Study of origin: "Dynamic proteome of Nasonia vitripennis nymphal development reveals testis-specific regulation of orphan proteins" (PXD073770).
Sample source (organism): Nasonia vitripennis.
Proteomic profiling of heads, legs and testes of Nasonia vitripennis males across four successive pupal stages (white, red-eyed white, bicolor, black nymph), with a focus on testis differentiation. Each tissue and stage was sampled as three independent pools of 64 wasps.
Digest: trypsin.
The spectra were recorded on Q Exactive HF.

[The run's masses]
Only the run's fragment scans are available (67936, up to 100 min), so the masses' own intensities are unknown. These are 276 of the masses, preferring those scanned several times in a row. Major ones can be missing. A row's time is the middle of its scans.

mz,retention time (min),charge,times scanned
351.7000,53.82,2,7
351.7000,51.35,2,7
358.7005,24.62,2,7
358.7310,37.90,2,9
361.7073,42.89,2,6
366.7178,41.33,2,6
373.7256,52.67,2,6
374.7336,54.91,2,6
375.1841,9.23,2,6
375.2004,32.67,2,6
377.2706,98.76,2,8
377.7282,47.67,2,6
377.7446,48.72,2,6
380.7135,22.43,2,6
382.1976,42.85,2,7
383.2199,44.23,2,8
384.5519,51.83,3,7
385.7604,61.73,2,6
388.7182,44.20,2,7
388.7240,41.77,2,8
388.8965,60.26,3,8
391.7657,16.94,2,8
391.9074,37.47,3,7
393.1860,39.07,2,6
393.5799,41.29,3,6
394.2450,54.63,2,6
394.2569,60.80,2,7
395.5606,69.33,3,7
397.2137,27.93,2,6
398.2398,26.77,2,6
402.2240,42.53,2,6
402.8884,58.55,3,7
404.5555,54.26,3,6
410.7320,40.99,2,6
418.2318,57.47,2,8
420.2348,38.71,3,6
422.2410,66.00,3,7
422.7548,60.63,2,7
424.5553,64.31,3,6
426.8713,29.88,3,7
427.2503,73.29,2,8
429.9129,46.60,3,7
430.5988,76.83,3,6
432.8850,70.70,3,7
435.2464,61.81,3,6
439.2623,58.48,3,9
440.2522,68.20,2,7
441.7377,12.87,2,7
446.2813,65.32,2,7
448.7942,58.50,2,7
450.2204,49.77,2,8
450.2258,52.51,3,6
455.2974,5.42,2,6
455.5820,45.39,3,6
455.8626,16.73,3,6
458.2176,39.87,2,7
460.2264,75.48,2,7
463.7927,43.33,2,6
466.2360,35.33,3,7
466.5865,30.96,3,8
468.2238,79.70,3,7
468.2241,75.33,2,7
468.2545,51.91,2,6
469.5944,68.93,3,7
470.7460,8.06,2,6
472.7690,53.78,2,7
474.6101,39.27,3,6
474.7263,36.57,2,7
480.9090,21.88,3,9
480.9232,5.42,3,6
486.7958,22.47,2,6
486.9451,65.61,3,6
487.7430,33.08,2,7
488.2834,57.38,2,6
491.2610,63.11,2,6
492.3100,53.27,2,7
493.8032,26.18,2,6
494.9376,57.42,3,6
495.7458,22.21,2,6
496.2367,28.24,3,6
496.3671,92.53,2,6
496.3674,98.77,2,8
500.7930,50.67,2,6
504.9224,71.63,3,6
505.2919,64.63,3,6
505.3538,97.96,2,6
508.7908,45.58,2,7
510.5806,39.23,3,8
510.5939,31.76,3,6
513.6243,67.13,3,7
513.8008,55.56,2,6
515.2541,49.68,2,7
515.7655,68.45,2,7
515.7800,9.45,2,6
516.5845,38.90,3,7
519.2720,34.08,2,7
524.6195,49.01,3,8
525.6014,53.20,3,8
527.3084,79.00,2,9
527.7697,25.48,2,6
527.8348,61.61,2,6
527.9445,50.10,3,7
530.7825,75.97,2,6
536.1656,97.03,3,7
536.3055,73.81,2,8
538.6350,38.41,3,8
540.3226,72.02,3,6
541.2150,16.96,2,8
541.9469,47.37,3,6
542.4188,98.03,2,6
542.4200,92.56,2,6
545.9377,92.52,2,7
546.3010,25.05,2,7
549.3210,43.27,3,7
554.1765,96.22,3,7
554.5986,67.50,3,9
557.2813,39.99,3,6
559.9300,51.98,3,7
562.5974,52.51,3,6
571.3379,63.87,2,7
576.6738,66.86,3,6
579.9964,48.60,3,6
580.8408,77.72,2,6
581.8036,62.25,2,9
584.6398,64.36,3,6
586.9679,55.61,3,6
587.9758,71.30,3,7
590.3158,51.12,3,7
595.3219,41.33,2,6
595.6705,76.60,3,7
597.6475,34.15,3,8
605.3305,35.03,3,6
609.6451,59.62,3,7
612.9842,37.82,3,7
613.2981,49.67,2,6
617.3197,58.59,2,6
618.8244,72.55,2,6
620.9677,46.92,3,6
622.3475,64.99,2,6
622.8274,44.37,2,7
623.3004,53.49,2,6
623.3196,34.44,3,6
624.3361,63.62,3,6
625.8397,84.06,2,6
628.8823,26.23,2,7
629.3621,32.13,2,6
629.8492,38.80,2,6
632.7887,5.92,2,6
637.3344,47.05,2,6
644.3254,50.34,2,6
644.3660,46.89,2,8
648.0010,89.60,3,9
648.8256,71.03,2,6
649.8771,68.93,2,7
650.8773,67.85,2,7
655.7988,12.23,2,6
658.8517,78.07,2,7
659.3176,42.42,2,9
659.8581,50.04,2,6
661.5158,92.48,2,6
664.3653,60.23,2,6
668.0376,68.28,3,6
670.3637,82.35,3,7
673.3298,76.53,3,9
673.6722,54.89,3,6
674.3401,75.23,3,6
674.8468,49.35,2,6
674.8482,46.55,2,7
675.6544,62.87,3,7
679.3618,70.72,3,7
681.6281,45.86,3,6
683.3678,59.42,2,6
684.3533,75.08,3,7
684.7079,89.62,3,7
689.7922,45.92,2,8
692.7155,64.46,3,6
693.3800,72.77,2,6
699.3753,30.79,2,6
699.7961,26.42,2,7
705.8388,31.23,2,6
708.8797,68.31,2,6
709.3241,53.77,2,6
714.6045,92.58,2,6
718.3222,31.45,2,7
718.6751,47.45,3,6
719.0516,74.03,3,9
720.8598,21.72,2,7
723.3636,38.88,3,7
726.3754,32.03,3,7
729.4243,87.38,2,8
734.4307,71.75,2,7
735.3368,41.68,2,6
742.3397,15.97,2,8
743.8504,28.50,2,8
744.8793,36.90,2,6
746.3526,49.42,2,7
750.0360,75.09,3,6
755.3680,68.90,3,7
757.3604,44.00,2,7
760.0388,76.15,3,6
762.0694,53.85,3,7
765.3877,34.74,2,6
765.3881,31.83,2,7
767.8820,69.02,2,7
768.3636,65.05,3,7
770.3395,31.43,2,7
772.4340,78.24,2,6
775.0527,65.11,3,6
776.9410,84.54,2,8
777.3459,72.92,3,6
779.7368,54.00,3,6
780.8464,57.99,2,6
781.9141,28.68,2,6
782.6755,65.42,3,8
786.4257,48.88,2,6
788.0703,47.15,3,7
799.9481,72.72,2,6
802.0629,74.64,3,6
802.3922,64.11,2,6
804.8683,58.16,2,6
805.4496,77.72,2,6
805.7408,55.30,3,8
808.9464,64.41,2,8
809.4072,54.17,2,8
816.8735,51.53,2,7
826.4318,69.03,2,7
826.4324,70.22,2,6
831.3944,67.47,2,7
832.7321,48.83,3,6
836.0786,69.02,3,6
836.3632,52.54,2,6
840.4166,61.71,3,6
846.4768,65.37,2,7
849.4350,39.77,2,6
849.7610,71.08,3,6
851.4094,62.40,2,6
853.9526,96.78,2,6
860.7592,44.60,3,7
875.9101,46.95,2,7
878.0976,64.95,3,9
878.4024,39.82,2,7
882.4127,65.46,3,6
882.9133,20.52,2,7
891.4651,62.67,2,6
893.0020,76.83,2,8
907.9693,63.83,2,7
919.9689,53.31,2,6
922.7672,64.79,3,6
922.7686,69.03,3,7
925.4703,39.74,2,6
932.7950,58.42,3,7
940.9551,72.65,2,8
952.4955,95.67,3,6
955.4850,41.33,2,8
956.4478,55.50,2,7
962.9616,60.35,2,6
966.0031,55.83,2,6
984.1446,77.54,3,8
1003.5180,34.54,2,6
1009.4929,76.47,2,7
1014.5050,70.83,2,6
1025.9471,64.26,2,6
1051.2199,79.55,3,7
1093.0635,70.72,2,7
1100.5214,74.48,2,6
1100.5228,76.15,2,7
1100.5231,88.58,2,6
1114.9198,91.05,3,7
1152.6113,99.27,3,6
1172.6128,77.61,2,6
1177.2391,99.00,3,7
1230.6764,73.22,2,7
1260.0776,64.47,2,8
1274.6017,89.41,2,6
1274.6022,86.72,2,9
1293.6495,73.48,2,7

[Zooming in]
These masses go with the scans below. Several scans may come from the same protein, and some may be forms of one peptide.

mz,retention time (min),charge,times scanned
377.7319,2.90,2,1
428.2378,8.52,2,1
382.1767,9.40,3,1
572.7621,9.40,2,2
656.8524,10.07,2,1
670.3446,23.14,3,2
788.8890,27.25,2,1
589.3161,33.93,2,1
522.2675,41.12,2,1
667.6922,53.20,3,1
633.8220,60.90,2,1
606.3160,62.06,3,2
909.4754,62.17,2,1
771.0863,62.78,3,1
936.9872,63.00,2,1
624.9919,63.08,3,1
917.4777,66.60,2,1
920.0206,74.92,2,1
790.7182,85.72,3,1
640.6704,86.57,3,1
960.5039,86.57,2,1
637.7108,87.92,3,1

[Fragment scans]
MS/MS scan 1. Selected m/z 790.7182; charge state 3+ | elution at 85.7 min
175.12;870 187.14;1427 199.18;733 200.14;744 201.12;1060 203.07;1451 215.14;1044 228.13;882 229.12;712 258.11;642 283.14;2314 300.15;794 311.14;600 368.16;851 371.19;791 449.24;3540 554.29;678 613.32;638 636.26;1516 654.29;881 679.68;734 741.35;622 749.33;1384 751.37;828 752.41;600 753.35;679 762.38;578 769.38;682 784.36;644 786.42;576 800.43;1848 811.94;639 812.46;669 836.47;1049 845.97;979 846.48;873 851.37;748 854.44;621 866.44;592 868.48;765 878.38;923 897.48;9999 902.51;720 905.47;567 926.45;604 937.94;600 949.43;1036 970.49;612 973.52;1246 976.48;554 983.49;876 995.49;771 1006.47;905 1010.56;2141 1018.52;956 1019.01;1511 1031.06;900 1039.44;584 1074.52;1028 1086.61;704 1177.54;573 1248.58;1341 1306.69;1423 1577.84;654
What each peak is: no ion series assigned
Putative peptide: not identified

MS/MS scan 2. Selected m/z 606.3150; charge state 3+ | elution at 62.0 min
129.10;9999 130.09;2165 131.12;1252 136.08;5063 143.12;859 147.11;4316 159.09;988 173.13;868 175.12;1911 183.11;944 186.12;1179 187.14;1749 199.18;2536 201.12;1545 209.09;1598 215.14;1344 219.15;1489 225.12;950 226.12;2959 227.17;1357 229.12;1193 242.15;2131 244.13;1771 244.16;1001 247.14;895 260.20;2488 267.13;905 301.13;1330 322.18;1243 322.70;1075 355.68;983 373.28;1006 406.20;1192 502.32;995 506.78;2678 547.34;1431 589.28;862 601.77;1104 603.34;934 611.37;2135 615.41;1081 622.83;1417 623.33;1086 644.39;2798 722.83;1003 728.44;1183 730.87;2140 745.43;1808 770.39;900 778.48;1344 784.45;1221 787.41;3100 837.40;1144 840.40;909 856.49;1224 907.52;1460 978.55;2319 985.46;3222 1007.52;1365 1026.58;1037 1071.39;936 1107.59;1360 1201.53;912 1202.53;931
What each peak is: 147.11 -> y1, 260.20 -> y2, 373.28 -> y3, 187.14 -> y3++, 502.32 -> y4, 615.41 -> y5, 907.52 -> y7, 978.55 -> y8, 1107.59 -> y9, 622.83 -> y10++, 730.87 -> y12++, 787.41 -> y13++, 244.13 -> b2, 355.68 -> b6++, 1202.53 -> b10, 601.77 -> b10++, 722.83 -> b12++, 129.10 -> y1-H2O, 130.09 -> y1-NH3, 226.12 -> b2-H2O, 406.20 -> int EYL, 136.08 -> Y immonium
Putative peptide: DKLSEHEAEYLEILK (99%)

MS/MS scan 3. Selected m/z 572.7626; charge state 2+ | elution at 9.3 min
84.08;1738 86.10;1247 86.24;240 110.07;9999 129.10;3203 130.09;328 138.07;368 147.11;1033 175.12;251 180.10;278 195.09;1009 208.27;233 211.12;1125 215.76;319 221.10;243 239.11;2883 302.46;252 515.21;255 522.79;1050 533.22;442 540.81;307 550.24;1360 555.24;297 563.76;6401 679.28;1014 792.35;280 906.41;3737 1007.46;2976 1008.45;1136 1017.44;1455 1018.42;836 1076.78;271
What each peak is: 175.12 -> y1, 550.24 -> y4, 679.28 -> y5, 906.41 -> y7, 1007.46 -> y8, 239.11 -> b2, 221.10 -> b2-H2O, 211.12 -> a2, 563.76 -> precursor-H2O++, 86.10 -> L/I immonium, 110.07 -> H immonium
Putative peptide: HTNLEQC[Carbamidomethyl]SR (99%)

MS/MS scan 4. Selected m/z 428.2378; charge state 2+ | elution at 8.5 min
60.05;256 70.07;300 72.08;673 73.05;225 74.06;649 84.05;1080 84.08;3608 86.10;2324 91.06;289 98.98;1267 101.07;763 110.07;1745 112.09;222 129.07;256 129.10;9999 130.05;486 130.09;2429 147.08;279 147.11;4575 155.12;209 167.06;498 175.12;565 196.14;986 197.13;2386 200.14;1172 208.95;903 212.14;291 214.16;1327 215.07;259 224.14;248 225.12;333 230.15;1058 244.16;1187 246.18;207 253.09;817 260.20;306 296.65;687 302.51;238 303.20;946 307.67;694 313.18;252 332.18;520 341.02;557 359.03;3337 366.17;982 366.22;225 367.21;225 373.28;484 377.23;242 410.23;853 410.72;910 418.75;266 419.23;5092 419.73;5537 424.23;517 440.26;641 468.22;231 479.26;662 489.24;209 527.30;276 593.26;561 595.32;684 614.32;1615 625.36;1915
What each peak is: 147.11 -> y1, 246.18 -> y2, 303.20 -> y3, 440.26 -> y4, 527.30 -> y5, 614.32 -> y6, 307.67 -> y6++, 129.10 -> y1-H2O, 130.09 -> y1-NH3, 224.14 -> b2-H2O, 225.12 -> b2-NH3, 593.26 -> b6-NH3, 296.65 -> b6-H2O++, 101.07 -> a1, 214.16 -> a2, 419.23 -> precursor-H2O++, 419.73 -> precursor-NH3++, 60.05 -> S immonium, 72.08 -> V immonium, 84.05 -> Q-NH3 immonium, 84.08 -> K-NH3 immonium, 86.10 -> L/I immonium, 110.07 -> H immonium
Putative peptide: QLSSHGVK (99%)

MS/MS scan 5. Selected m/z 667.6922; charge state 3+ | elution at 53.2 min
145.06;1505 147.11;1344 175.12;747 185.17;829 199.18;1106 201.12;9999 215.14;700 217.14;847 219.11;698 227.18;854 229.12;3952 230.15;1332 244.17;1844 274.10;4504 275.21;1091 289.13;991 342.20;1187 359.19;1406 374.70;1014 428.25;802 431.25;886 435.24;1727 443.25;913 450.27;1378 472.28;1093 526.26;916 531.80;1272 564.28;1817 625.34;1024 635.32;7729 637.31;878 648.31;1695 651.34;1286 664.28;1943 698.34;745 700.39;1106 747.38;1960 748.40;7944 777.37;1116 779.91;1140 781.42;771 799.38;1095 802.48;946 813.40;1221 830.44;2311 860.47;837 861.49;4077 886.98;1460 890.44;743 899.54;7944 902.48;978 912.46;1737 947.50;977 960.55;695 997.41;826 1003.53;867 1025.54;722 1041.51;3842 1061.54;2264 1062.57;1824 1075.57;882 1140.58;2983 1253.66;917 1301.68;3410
What each peak is: 147.11 -> y1, 275.21 -> y2, 435.24 -> y3, 564.28 -> y4, 635.32 -> y5, 748.40 -> y6, 374.70 -> y6++, 861.49 -> y7, 431.25 -> y7++, 960.55 -> y8, 1075.57 -> y9, 1301.68 -> y11, 651.34 -> y11++, 779.91 -> y13++, 830.44 -> y14++, 886.98 -> y15++, 229.12 -> b2, 342.20 -> b3, 443.25 -> b4, 700.39 -> b6, 1041.51 -> b9, 1140.58 -> b10, 1253.66 -> b11, 201.12 -> a2, 199.18 -> int II-CO, 215.14 -> int IT, 227.18 -> int II, 230.15 -> int TK, 289.13 -> int C[Carbamidomethyl]K, 359.19 -> int TKE, 472.28 -> int ITKE
Putative peptide: DIITKEPEDVLIAEC[Carbamidomethyl]KK (99%)

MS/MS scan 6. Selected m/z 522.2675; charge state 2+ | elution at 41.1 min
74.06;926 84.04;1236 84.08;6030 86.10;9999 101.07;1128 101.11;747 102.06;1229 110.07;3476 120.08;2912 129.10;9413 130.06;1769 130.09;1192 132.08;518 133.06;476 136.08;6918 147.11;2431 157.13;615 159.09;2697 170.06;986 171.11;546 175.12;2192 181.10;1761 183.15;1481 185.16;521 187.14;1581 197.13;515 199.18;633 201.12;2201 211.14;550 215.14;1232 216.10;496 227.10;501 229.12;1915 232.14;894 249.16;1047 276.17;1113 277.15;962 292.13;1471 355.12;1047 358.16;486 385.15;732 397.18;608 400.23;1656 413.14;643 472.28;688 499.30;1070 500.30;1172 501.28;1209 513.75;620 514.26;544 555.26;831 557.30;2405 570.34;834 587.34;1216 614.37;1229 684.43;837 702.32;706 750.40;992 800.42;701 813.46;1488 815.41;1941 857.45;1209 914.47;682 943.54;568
What each peak is: 175.12 -> y1, 232.14 -> y2, 400.23 -> y4, 501.28 -> y5, 614.37 -> y6, 800.42 -> y8, 857.45 -> y9, 513.75 -> precursor-NH3++, 74.06 -> T immonium, 84.04 -> E-H2O immonium, 86.10 -> L/I immonium, 102.06 -> E immonium, 159.09 -> W immonium
Putative peptide: WGGELTPAGR (99%)

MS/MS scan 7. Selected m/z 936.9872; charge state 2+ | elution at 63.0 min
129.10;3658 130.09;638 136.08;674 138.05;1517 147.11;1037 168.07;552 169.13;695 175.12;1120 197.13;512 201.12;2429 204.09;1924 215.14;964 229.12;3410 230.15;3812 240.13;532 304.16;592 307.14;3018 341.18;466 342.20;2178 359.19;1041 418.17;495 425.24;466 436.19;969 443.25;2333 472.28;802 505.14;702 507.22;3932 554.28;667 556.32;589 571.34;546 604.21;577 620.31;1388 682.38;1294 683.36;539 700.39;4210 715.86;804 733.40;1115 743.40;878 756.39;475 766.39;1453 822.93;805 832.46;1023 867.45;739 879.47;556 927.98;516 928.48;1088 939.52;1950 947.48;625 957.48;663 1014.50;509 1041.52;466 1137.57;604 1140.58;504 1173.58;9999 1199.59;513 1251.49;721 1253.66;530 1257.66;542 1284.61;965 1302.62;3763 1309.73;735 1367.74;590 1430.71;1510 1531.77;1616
Compared with scan 5, the neutral mass is about 128.09 Da lighter. The peaks in common include that scan's b2, b3, b4, b6, b10, b11 and y1. Moved by the same mass: that scan's y3 to 307.14 (y2 here), y4 to 436.19 (y3 here), y5 to 507.22 (y4 here), y6 to 620.31 (y5 here), y7 to 733.40 (y6 here).
What each peak is: 147.11 -> y1, 307.14 -> y2, 436.19 -> y3, 507.22 -> y4, 620.31 -> y5, 733.40 -> y6, 832.46 -> y7, 947.48 -> y8, 1173.58 -> y10, 1302.62 -> y11, 1430.71 -> y12, 715.86 -> y12++, 1531.77 -> y13, 766.39 -> y13++, 822.93 -> y14++, 879.47 -> y15++, 229.12 -> b2, 342.20 -> b3, 443.25 -> b4, 571.34 -> b5, 700.39 -> b6, 1140.58 -> b10, 1253.66 -> b11, 129.10 -> y1-H2O, 130.09 -> y1-NH3, 418.17 -> y3-H2O, 1284.61 -> y11-H2O, 425.24 -> b4-H2O, 682.38 -> b6-H2O, 683.36 -> b6-NH3, 201.12 -> a2, 927.98 -> precursor-H2O++, 928.48 -> precursor-NH3++, 197.13 -> int IT-H2O, 215.14 -> int IT, 230.15 -> int TK, 341.18 -> int TKE-H2O, 359.19 -> int TKE, 472.28 -> int ITKE, 554.28 -> int PEDVL
Putative peptide: DIITKEPEDVLIAEC[Carbamidomethyl]K (99%)

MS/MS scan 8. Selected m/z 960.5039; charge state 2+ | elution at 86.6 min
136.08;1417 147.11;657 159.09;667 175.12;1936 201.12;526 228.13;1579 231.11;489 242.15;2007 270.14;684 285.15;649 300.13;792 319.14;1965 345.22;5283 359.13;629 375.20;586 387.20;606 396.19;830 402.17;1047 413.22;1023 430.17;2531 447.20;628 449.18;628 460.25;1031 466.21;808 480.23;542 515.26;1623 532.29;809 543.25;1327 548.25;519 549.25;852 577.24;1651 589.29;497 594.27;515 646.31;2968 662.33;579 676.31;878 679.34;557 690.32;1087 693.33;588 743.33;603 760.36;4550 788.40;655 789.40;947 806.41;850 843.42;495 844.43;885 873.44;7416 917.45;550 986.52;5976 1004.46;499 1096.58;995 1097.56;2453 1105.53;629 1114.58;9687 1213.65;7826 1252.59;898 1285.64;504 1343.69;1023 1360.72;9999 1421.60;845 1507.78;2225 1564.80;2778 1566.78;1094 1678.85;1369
What each peak is: 175.12 -> y1, 345.22 -> y3, 460.25 -> y4, 589.29 -> y5, 646.31 -> y6, 760.36 -> y7, 873.44 -> y8, 986.52 -> y9, 1114.58 -> y10, 1213.65 -> y11, 1360.72 -> y12, 1507.78 -> y13, 1564.80 -> y14, 1678.85 -> y15, 242.15 -> b3, 413.22 -> b5, 806.41 -> b8, 743.33 -> y7-NH3, 1096.58 -> y10-H2O, 1097.56 -> y10-NH3, 1343.69 -> y12-NH3, 396.19 -> b5-NH3, 543.25 -> b6-NH3, 690.32 -> b7-NH3, 788.40 -> b8-H2O, 917.45 -> b9-NH3, 228.13 -> int IN, 285.15 -> int ING, 319.14 -> int NGF, 375.20 -> int FVQ, 466.21 -> int NGFF
Putative peptide: GAINGFFVQILNGEDGIR (99%)

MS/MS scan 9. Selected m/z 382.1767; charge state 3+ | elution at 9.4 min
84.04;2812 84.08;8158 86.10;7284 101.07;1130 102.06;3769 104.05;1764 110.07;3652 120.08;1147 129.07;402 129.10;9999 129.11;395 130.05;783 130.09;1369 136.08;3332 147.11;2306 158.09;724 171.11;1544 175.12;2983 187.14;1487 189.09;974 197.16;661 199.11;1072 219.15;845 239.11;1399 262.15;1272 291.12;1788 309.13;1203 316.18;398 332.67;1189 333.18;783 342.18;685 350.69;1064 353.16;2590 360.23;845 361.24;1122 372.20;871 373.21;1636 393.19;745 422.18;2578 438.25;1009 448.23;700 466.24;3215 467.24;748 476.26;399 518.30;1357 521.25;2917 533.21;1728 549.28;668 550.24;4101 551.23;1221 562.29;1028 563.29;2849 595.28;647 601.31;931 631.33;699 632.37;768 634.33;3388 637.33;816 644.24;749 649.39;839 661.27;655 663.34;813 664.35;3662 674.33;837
The same neutral mass as scan 3, in a different charge state and at about the same time. The peaks in common include scan 3's b2, y1 and y4.
What each peak is: 175.12 -> y1, 262.15 -> y2, 422.18 -> y3, 550.24 -> y4, 239.11 -> b2, 353.16 -> b3, 466.24 -> b4, 595.28 -> b5, 158.09 -> y1-NH3, 533.21 -> y4-NH3, 661.27 -> y5-H2O, 448.23 -> b4-H2O, 438.25 -> a4, 84.04 -> E-H2O immonium, 86.10 -> L/I immonium, 101.07 -> Q immonium, 102.06 -> E immonium, 110.07 -> H immonium, 129.11 -> R immonium
Putative peptide: HTNLEQC[Carbamidomethyl]SR (99%)

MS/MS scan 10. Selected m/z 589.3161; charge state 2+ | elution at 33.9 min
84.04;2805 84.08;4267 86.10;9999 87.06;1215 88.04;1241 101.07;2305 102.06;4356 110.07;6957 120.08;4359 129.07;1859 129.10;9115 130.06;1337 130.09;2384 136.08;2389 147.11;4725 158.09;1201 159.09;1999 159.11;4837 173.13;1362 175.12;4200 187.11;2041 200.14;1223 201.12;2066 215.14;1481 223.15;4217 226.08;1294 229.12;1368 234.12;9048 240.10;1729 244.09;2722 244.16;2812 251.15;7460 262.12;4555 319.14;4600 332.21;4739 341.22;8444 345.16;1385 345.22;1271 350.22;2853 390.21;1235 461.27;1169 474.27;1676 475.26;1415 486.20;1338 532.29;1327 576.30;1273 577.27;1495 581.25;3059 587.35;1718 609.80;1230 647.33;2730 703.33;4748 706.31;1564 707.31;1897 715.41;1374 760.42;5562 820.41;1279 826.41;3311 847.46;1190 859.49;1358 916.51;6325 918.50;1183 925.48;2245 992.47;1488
What each peak is: 147.11 -> y1, 461.27 -> y4, 576.30 -> y5, 647.33 -> y6, 760.42 -> y7, 859.49 -> y8, 916.51 -> y9, 532.29 -> y10++, 262.12 -> b2, 319.14 -> b3, 129.10 -> y1-H2O, 130.09 -> y1-NH3, 87.06 -> a1, 234.12 -> a2, 341.22 -> int GVLA, 84.08 -> K-NH3 immonium, 86.10 -> L/I immonium, 88.04 -> D immonium, 120.08 -> F immonium
Putative peptide: NFGVLADAKDK (99%)

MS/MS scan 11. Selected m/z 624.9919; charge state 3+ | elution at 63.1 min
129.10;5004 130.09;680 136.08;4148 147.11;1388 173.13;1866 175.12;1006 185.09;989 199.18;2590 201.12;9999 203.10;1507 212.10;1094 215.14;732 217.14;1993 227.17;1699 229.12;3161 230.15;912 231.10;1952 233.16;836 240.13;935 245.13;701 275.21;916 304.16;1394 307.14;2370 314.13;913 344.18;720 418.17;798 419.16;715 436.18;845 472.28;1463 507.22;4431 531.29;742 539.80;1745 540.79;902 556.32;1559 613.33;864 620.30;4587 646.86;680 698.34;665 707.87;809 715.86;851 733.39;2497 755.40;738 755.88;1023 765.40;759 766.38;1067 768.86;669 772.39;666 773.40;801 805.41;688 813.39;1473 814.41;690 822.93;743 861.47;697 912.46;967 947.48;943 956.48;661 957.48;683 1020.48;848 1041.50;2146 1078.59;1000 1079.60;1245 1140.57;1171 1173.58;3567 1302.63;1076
Same neutral mass as scan 7, at another charge and at about the same time. Recurring here: that scan's y5, y6, y8, y10, y11, y12++, y13++ and y14++.
What each peak is: 147.11 -> y1, 307.14 -> y2, 436.18 -> y3, 507.22 -> y4, 620.30 -> y5, 733.39 -> y6, 947.48 -> y8, 1173.58 -> y10, 1302.63 -> y11, 715.86 -> y12++, 766.38 -> y13++, 822.93 -> y14++, 229.12 -> b2, 1041.50 -> b9, 1140.57 -> b10, 129.10 -> y1-H2O, 130.09 -> y1-NH3, 418.17 -> y3-H2O, 419.16 -> y3-NH3, 814.41 -> y14-NH3++, 201.12 -> a2, 199.18 -> int II-CO, 215.14 -> int IT, 227.17 -> int II, 230.15 -> int TK, 472.28 -> int ITKE
Putative peptide: DIITKEPEDVLIAEC[Carbamidomethyl]K (99%)

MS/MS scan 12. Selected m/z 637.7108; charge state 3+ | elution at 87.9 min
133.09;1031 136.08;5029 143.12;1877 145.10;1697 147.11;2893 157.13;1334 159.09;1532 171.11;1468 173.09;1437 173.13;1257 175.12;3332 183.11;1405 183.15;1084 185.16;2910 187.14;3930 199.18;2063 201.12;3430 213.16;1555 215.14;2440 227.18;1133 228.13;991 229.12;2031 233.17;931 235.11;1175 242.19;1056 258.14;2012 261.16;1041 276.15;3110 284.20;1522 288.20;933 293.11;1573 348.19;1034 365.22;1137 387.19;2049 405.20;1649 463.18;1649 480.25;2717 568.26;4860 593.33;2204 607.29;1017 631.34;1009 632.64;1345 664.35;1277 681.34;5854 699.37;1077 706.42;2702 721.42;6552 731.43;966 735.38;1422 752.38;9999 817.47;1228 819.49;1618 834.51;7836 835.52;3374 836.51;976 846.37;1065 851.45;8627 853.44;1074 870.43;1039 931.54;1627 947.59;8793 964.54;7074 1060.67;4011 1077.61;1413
What each peak is: 147.11 -> y1, 276.15 -> y2, 405.20 -> y3, 568.26 -> y4, 681.34 -> y5, 752.38 -> y6, 851.45 -> y7, 964.54 -> y8, 1077.61 -> y9, 242.19 -> b2, 721.42 -> b7, 834.51 -> b8, 947.59 -> b9, 1060.67 -> b10, 258.14 -> y2-H2O, 387.19 -> y3-H2O, 817.47 -> b8-NH3, 143.12 -> int VA-CO, 171.11 -> int VA, 185.16 -> int IV-CO, 199.18 -> int LI-CO, 201.12 -> int DL-CO, 213.16 -> int IV, 227.18 -> int LI, 229.12 -> int DL, 284.20 -> int IVA, 293.11 -> int YE, 348.19 -> int ALY, 365.22 -> int PPVA, 480.25 -> int PPVAD, 593.33 -> int PPVADL, 136.08 -> Y immonium
Putative peptide: KLPPVADLIIVALYEEK (99%)

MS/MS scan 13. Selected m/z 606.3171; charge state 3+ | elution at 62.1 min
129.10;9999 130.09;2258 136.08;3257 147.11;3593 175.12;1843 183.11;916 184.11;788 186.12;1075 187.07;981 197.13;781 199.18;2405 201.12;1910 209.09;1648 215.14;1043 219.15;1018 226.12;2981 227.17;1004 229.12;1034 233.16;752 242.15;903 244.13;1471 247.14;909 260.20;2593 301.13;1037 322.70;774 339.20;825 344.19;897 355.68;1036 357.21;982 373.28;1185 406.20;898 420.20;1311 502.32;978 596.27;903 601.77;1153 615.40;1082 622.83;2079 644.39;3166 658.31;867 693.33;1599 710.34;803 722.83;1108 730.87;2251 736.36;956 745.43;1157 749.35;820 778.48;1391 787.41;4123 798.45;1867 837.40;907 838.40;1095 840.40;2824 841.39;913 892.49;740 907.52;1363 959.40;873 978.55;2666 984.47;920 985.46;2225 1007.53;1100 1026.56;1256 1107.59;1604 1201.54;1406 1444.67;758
Same precursor as scan 2 and at about the same time. Recurring here: that scan's y4, y5, y7, y8, y9, y10++, y12++ and y13++.
What each peak is: 147.11 -> y1, 260.20 -> y2, 373.28 -> y3, 502.32 -> y4, 615.40 -> y5, 778.48 -> y6, 907.52 -> y7, 978.55 -> y8, 1107.59 -> y9, 622.83 -> y10++, 730.87 -> y12++, 787.41 -> y13++, 244.13 -> b2, 357.21 -> b3, 710.34 -> b6, 355.68 -> b6++, 420.20 -> b7++, 601.77 -> b10++, 658.31 -> b11++, 1444.67 -> b12, 722.83 -> b12++, 129.10 -> y1-H2O, 130.09 -> y1-NH3, 226.12 -> b2-H2O, 339.20 -> b3-H2O, 693.33 -> b6-NH3, 183.11 -> int LS-H2O, 199.18 -> int IL-CO, 201.12 -> int LS, 227.17 -> int IL, 406.20 -> int EYL, 136.08 -> Y immonium
Putative peptide: DKLSEHEAEYLEILK (99%)

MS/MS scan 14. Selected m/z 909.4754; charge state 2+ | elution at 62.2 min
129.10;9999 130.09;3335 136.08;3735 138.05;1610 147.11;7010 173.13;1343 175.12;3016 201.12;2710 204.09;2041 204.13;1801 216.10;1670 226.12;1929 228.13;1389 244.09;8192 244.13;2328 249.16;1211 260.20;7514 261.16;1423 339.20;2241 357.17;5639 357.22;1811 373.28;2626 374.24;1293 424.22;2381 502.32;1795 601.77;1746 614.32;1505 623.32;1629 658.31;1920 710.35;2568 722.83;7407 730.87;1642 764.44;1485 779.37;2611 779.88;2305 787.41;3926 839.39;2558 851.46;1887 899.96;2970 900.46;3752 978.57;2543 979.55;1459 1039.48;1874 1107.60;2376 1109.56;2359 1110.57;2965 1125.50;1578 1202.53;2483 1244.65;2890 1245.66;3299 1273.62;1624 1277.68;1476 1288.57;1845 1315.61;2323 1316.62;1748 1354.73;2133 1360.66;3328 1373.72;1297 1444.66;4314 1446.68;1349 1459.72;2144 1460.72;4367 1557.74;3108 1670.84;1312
What each peak is: 147.11 -> y1, 260.20 -> y2, 373.28 -> y3, 502.32 -> y4, 978.57 -> y8, 1107.60 -> y9, 1244.65 -> y10, 1460.72 -> y12, 730.87 -> y12++, 787.41 -> y13++, 851.46 -> y14++, 244.13 -> b2, 357.22 -> b3, 710.35 -> b6, 839.39 -> b7, 1039.48 -> b9, 1202.53 -> b10, 601.77 -> b10++, 1315.61 -> b11, 658.31 -> b11++, 1444.66 -> b12, 722.83 -> b12++, 1557.74 -> b13, 779.37 -> b13++, 1670.84 -> b14, 129.10 -> y1-H2O, 130.09 -> y1-NH3, 614.32 -> y10-NH3++, 226.12 -> b2-H2O, 339.20 -> b3-H2O, 899.96 -> precursor-H2O++, 900.46 -> precursor-NH3++, 173.13 -> int LS-CO, 201.12 -> int LS, 136.08 -> Y immonium, 1245.66 -> y10 13C
Putative peptide: DKLSEHEAEYLEILK isolated at M+1 (99%)

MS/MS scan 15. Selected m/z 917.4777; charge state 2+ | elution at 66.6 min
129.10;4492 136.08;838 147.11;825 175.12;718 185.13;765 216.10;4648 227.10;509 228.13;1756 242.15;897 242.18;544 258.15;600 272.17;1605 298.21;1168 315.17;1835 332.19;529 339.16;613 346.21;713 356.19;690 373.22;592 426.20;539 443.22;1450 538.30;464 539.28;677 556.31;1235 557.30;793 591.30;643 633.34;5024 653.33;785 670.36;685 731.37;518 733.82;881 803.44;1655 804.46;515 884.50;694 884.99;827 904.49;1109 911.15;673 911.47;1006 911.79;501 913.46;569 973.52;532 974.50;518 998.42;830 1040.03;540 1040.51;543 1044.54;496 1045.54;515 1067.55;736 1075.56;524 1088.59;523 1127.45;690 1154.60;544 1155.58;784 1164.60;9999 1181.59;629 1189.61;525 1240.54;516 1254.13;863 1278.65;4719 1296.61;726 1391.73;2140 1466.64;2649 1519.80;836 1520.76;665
What each peak is: 175.12 -> y1, 272.17 -> y2, 373.22 -> y3, 633.34 -> y5, 803.44 -> y7, 904.49 -> y8, 1067.55 -> y9, 1164.60 -> y10, 1278.65 -> y11, 1391.73 -> y12, 1519.80 -> y13, 216.10 -> b2, 315.17 -> b3, 443.22 -> b4, 556.31 -> b5, 356.19 -> y3-NH3, 426.20 -> b4-NH3, 538.30 -> b5-H2O, 539.28 -> b5-NH3, 653.33 -> b6-NH3, 228.13 -> int QV, 242.15 -> int QL, 136.08 -> Y immonium
Putative peptide: SQVQLNPYTGLPYTPR (99%)

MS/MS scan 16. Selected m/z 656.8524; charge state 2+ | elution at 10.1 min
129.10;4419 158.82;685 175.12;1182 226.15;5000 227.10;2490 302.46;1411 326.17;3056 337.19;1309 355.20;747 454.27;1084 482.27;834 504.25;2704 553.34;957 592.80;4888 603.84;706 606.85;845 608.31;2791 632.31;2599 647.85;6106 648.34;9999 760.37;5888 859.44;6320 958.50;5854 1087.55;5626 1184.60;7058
What each peak is: 175.12 -> y1, 504.25 -> y4, 632.31 -> y5, 760.37 -> y6, 859.44 -> y7, 958.50 -> y8, 1087.55 -> y9, 1184.60 -> y10, 592.80 -> y10++, 226.15 -> b2, 355.20 -> b3, 454.27 -> b4, 553.34 -> b5, 337.19 -> b3-H2O, 647.85 -> precursor-H2O++, 648.34 -> precursor-NH3++, 227.10 -> int PE, 326.17 -> int PEV
Putative peptide: KPEVVQQSQNR (99%)

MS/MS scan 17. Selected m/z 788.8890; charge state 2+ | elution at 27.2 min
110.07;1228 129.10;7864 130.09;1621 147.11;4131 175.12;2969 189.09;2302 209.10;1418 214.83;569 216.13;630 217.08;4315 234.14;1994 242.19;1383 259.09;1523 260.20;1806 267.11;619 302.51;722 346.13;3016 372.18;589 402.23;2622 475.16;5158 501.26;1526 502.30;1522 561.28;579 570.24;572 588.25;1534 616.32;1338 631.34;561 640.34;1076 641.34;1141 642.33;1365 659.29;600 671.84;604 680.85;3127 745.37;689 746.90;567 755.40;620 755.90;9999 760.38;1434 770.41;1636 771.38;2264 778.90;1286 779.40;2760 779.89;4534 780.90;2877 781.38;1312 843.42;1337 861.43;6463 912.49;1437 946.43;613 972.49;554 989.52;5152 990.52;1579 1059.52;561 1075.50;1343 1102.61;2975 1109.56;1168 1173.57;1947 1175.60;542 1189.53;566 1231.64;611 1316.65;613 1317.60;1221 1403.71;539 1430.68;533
What each peak is: 147.11 -> y1, 260.20 -> y2, 502.30 -> y4, 631.34 -> y5, 760.38 -> y6, 861.43 -> y7, 989.52 -> y8, 1102.61 -> y9, 1231.64 -> y10, 616.32 -> y10++, 680.85 -> y11++, 745.37 -> y12++, 217.08 -> b2, 346.13 -> b3, 475.16 -> b4, 588.25 -> b5, 946.43 -> b8, 1075.50 -> b9, 1189.53 -> b10, 1317.60 -> b11, 659.29 -> b11++, 1430.68 -> b12, 129.10 -> y1-H2O, 130.09 -> y1-NH3, 242.19 -> y2-H2O, 372.18 -> y6-NH3++, 843.42 -> y7-H2O, 972.49 -> y8-NH3, 671.84 -> y11-H2O++, 570.24 -> b5-H2O, 189.09 -> a2, 779.89 -> precursor-H2O++, 259.09 -> int EE
Putative peptide: SEEELKTEENQLK (99%)

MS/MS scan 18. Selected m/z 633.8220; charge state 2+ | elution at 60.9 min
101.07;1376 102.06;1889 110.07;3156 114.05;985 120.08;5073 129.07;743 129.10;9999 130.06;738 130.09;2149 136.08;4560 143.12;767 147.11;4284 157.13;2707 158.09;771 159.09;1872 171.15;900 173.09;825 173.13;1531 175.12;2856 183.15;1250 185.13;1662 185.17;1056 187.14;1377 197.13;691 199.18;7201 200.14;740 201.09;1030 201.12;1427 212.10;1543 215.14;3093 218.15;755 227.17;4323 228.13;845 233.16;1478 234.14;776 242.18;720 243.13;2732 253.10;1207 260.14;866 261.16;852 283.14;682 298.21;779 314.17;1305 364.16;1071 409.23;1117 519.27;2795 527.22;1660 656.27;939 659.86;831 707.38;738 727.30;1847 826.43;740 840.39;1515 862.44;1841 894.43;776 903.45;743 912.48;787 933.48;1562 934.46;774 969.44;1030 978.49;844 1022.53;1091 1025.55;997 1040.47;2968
What each peak is: 147.11 -> y1, 364.16 -> y3, 527.22 -> y4, 656.27 -> y5, 727.30 -> y6, 840.39 -> y7, 969.44 -> y8, 1040.47 -> y9, 227.17 -> b2, 298.21 -> b3, 129.10 -> y1-H2O, 130.09 -> y1-NH3, 199.18 -> a2, 314.17 -> int LAE, 102.06 -> E immonium, 136.08 -> Y immonium
Putative peptide: LLAELAEYC[Carbamidomethyl]GK (99%)

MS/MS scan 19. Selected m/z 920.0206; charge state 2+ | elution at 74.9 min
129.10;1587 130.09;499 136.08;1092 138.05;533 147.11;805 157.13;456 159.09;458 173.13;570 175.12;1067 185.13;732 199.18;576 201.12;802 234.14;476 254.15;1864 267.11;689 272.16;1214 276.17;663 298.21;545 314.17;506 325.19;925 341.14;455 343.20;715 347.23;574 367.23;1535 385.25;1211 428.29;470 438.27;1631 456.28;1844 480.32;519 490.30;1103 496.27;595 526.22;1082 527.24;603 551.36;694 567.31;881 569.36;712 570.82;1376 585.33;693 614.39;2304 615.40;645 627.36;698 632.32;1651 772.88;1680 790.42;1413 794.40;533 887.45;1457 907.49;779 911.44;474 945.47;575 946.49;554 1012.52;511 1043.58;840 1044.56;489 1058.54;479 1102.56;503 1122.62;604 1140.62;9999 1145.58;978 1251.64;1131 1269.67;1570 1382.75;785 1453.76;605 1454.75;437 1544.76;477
What each peak is: 147.11 -> y1, 234.14 -> y2, 347.23 -> y3, 614.39 -> y6, 1043.58 -> y11, 1140.62 -> y12, 570.82 -> y12++, 1269.67 -> y13, 1382.75 -> y14, 1453.76 -> y15, 272.16 -> b3, 385.25 -> b4, 456.28 -> b5, 569.36 -> b6, 129.10 -> y1-H2O, 130.09 -> y1-NH3, 1122.62 -> y12-H2O, 1251.64 -> y13-H2O, 254.15 -> b3-H2O, 367.23 -> b4-H2O, 438.27 -> b5-H2O, 551.36 -> b6-H2O, 428.29 -> a5, 157.13 -> int LA-CO, 173.13 -> int SI-CO, 185.13 -> int LA, 201.12 -> int SI, 298.21 -> int ILA, 314.17 -> int AIE
Putative peptide: ASILAIEPPSSGTPGIISK isolated at M+1 (98%)

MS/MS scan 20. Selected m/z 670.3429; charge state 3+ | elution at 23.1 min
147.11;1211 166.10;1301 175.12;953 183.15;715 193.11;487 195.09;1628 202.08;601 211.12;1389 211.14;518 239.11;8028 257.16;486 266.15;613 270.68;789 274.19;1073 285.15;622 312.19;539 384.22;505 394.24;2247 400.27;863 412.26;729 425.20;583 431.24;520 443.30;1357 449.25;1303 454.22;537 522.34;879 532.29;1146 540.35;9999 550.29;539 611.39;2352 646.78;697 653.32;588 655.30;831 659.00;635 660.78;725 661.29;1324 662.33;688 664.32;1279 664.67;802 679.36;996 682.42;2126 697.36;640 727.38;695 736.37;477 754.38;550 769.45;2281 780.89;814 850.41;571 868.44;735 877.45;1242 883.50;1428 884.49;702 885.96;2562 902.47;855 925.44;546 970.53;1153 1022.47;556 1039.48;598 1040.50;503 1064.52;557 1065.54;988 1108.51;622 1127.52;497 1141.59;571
What each peak is: 147.11 -> y1, 443.30 -> y4, 540.35 -> y5, 270.68 -> y5++, 611.39 -> y6, 682.42 -> y7, 769.45 -> y8, 883.50 -> y9, 970.53 -> y10, 1141.59 -> y12, 780.89 -> y16++, 885.96 -> y18++, 239.11 -> b2, 449.25 -> b4, 550.29 -> b5, 697.36 -> b6, 754.38 -> b7, 868.44 -> b8, 925.44 -> b9, 1039.48 -> b10, 877.45 -> y18-NH3++, 431.24 -> b4-H2O, 532.29 -> b5-H2O, 679.36 -> b6-H2O, 736.37 -> b7-H2O, 850.41 -> b8-H2O, 454.22 -> b9-H2O++, 1022.47 -> b10-NH3, 1108.51 -> b11-H2O, 655.30 -> b13-H2O++, 211.12 -> a2, 664.67 -> precursor-NH3+++, 183.15 -> int PI-CO, 202.08 -> int NS, 211.14 -> int PI, 266.15 -> int APP, 394.24 -> int PPAK
Putative peptide: HTPITFGNGNSNSAAPPAKK (99%)

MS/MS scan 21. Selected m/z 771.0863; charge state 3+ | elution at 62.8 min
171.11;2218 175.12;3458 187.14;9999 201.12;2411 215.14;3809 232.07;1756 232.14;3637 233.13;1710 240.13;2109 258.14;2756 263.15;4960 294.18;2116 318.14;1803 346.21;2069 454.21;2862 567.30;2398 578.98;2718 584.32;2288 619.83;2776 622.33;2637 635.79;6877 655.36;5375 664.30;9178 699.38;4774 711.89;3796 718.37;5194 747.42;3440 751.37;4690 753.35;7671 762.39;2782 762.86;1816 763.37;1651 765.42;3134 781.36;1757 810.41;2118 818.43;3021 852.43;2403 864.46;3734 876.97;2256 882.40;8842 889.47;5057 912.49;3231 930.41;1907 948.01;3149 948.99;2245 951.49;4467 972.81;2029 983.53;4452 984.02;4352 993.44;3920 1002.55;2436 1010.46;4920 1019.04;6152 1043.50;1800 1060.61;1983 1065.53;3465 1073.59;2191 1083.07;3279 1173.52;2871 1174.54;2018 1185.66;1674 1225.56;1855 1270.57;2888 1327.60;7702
What each peak is: 346.21 -> y3, 818.43 -> y9, 889.47 -> y10, 1002.55 -> y11, 1073.59 -> y12, 951.49 -> y21++, 263.15 -> b4++, 584.32 -> b11++, 619.83 -> b12++, 655.36 -> b13++, 711.89 -> b14++, 747.42 -> b15++, 876.97 -> b18++, 912.49 -> b19++, 948.01 -> b20++, 983.53 -> b21++, 1019.04 -> b22++, 1083.07 -> b23++, 258.14 -> y2-NH3, 765.42 -> precursor-NH3+++
Putative peptide: RRPDGTIVNSAAAIASTAAAAAQK (99%)

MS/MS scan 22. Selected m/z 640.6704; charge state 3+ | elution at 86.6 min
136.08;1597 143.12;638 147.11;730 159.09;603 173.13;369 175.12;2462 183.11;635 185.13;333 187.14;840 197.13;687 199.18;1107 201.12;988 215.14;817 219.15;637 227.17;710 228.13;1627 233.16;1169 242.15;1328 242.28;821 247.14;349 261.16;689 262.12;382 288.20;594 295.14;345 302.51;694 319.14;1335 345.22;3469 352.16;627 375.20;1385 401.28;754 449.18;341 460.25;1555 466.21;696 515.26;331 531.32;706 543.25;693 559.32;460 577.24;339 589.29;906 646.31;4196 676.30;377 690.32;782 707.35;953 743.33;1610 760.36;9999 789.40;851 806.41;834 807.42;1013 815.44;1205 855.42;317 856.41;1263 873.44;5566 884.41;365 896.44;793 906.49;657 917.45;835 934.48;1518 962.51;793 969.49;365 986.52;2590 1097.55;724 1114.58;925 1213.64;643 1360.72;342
Same neutral mass as scan 8, at another charge and at about the same time. The peaks in common include scan 8's y5, y6, y7, y8, y9, y10, y11 and y12.
What each peak is: 175.12 -> y1, 288.20 -> y2, 345.22 -> y3, 460.25 -> y4, 589.29 -> y5, 646.31 -> y6, 760.36 -> y7, 873.44 -> y8, 986.52 -> y9, 1114.58 -> y10, 1213.64 -> y11, 1360.72 -> y12, 242.15 -> b3, 707.35 -> b7, 806.41 -> b8, 934.48 -> b9, 743.33 -> y7-NH3, 856.41 -> y8-NH3, 969.49 -> y9-NH3, 1097.55 -> y10-NH3, 543.25 -> b6-NH3, 690.32 -> b7-NH3, 789.40 -> b8-NH3, 917.45 -> b9-NH3, 185.13 -> int AI, 199.18 -> int IL-CO, 219.15 -> int FV-CO, 227.17 -> int IL, 228.13 -> int IN, 247.14 -> int FV, 295.14 -> int FF, 319.14 -> int NGF, 352.16 -> int GFF, 375.20 -> int FVQ, 466.21 -> int NGFF
Putative peptide: GAINGFFVQILNGEDGIR (99%)

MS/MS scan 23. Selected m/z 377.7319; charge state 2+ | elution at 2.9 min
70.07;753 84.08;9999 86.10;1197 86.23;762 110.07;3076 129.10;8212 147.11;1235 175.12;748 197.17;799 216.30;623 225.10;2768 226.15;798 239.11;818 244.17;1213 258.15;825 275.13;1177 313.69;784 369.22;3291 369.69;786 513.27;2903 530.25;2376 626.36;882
What each peak is: no ion series assigned
Putative peptide: no peptide assigned

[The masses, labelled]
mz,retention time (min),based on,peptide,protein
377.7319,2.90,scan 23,no label,-
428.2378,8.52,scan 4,QLSSHGVK,Enhancer of mRNA-decapping protein 3 (A0A7M7IW30)
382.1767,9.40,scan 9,HTNLEQC[Carbamidomethyl]SR,Apoptosis inhibitor 5 (A0A7M7Q944)
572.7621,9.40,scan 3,HTNLEQC[Carbamidomethyl]SR,Apoptosis inhibitor 5 (A0A7M7Q944)
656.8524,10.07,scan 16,KPEVVQQSQNR,Enhancer of mRNA-decapping protein 3 (A0A7M7IW30)
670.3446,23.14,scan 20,HTPITFGNGNSNSAAPPAKK,Apoptosis inhibitor 5 (A0A7M7Q944)
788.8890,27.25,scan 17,SEEELKTEENQLK,Apoptosis inhibitor 5 (A0A7M7Q944)
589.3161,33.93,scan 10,NFGVLADAKDK,Apoptosis inhibitor 5 (A0A7M7Q944)
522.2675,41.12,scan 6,WGGELTPAGR,Inositol hexakisphosphate and diphosphoinositol-pentakisphosphate kinase (A0A7M7QTS6)
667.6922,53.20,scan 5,DIITKEPEDVLIAEC[Carbamidomethyl]KK,Apoptosis inhibitor 5 (A0A7M7Q944)
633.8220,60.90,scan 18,LLAELAEYC[Carbamidomethyl]GK,Apoptosis inhibitor 5 (A0A7M7Q944)
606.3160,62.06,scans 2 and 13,DKLSEHEAEYLEILK,Apoptosis inhibitor 5 (A0A7M7Q944)
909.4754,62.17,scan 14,DKLSEHEAEYLEILK isolated at M+1,Apoptosis inhibitor 5 (A0A7M7Q944)
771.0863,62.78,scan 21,RRPDGTIVNSAAAIASTAAAAAQK,RNA helicase (A0A7M7IVC4)
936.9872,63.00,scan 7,DIITKEPEDVLIAEC[Carbamidomethyl]K,Apoptosis inhibitor 5 (A0A7M7Q944)
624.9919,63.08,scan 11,DIITKEPEDVLIAEC[Carbamidomethyl]K,Apoptosis inhibitor 5 (A0A7M7Q944)
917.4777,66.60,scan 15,SQVQLNPYTGLPYTPR,RNA helicase (A0A7M7IVC4)
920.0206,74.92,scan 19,ASILAIEPPSSGTPGIISK isolated at M+1,Enhancer of mRNA-decapping protein 3 (A0A7M7IW30)
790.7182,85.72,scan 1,no label,-
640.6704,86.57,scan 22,GAINGFFVQILNGEDGIR,Apoptosis inhibitor 5 (A0A7M7Q944)
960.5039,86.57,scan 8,GAINGFFVQILNGEDGIR,Apoptosis inhibitor 5 (A0A7M7Q944)
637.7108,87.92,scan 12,KLPPVADLIIVALYEEK,Enhancer of mRNA-decapping protein 3 (A0A7M7IW30)

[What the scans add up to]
- Scans 2, 3, 5, 7, 8, 9, 10, 11, 13, 14, 17, 18, 20 and 22: 9 peptides of Apoptosis inhibitor 5 (A0A7M7Q944). These scans cover residues 12-35, 135-152, 169-185, 233-241, 292-302, 394-406 and 458-477 of its 539 residues.
- Scans 4, 12, 16 and 19: 4 peptides of Enhancer of mRNA-decapping protein 3 (100115104, A0A7M7IW30). These scans cover residues 188-198, 317-324, 357-373 and 390-408 of its 462 residues.
- Scans 15 and 21: 2 peptides of RNA helicase (100124197, A0A7M7IVC4). These scans cover residues 15-54 of its 722 residues.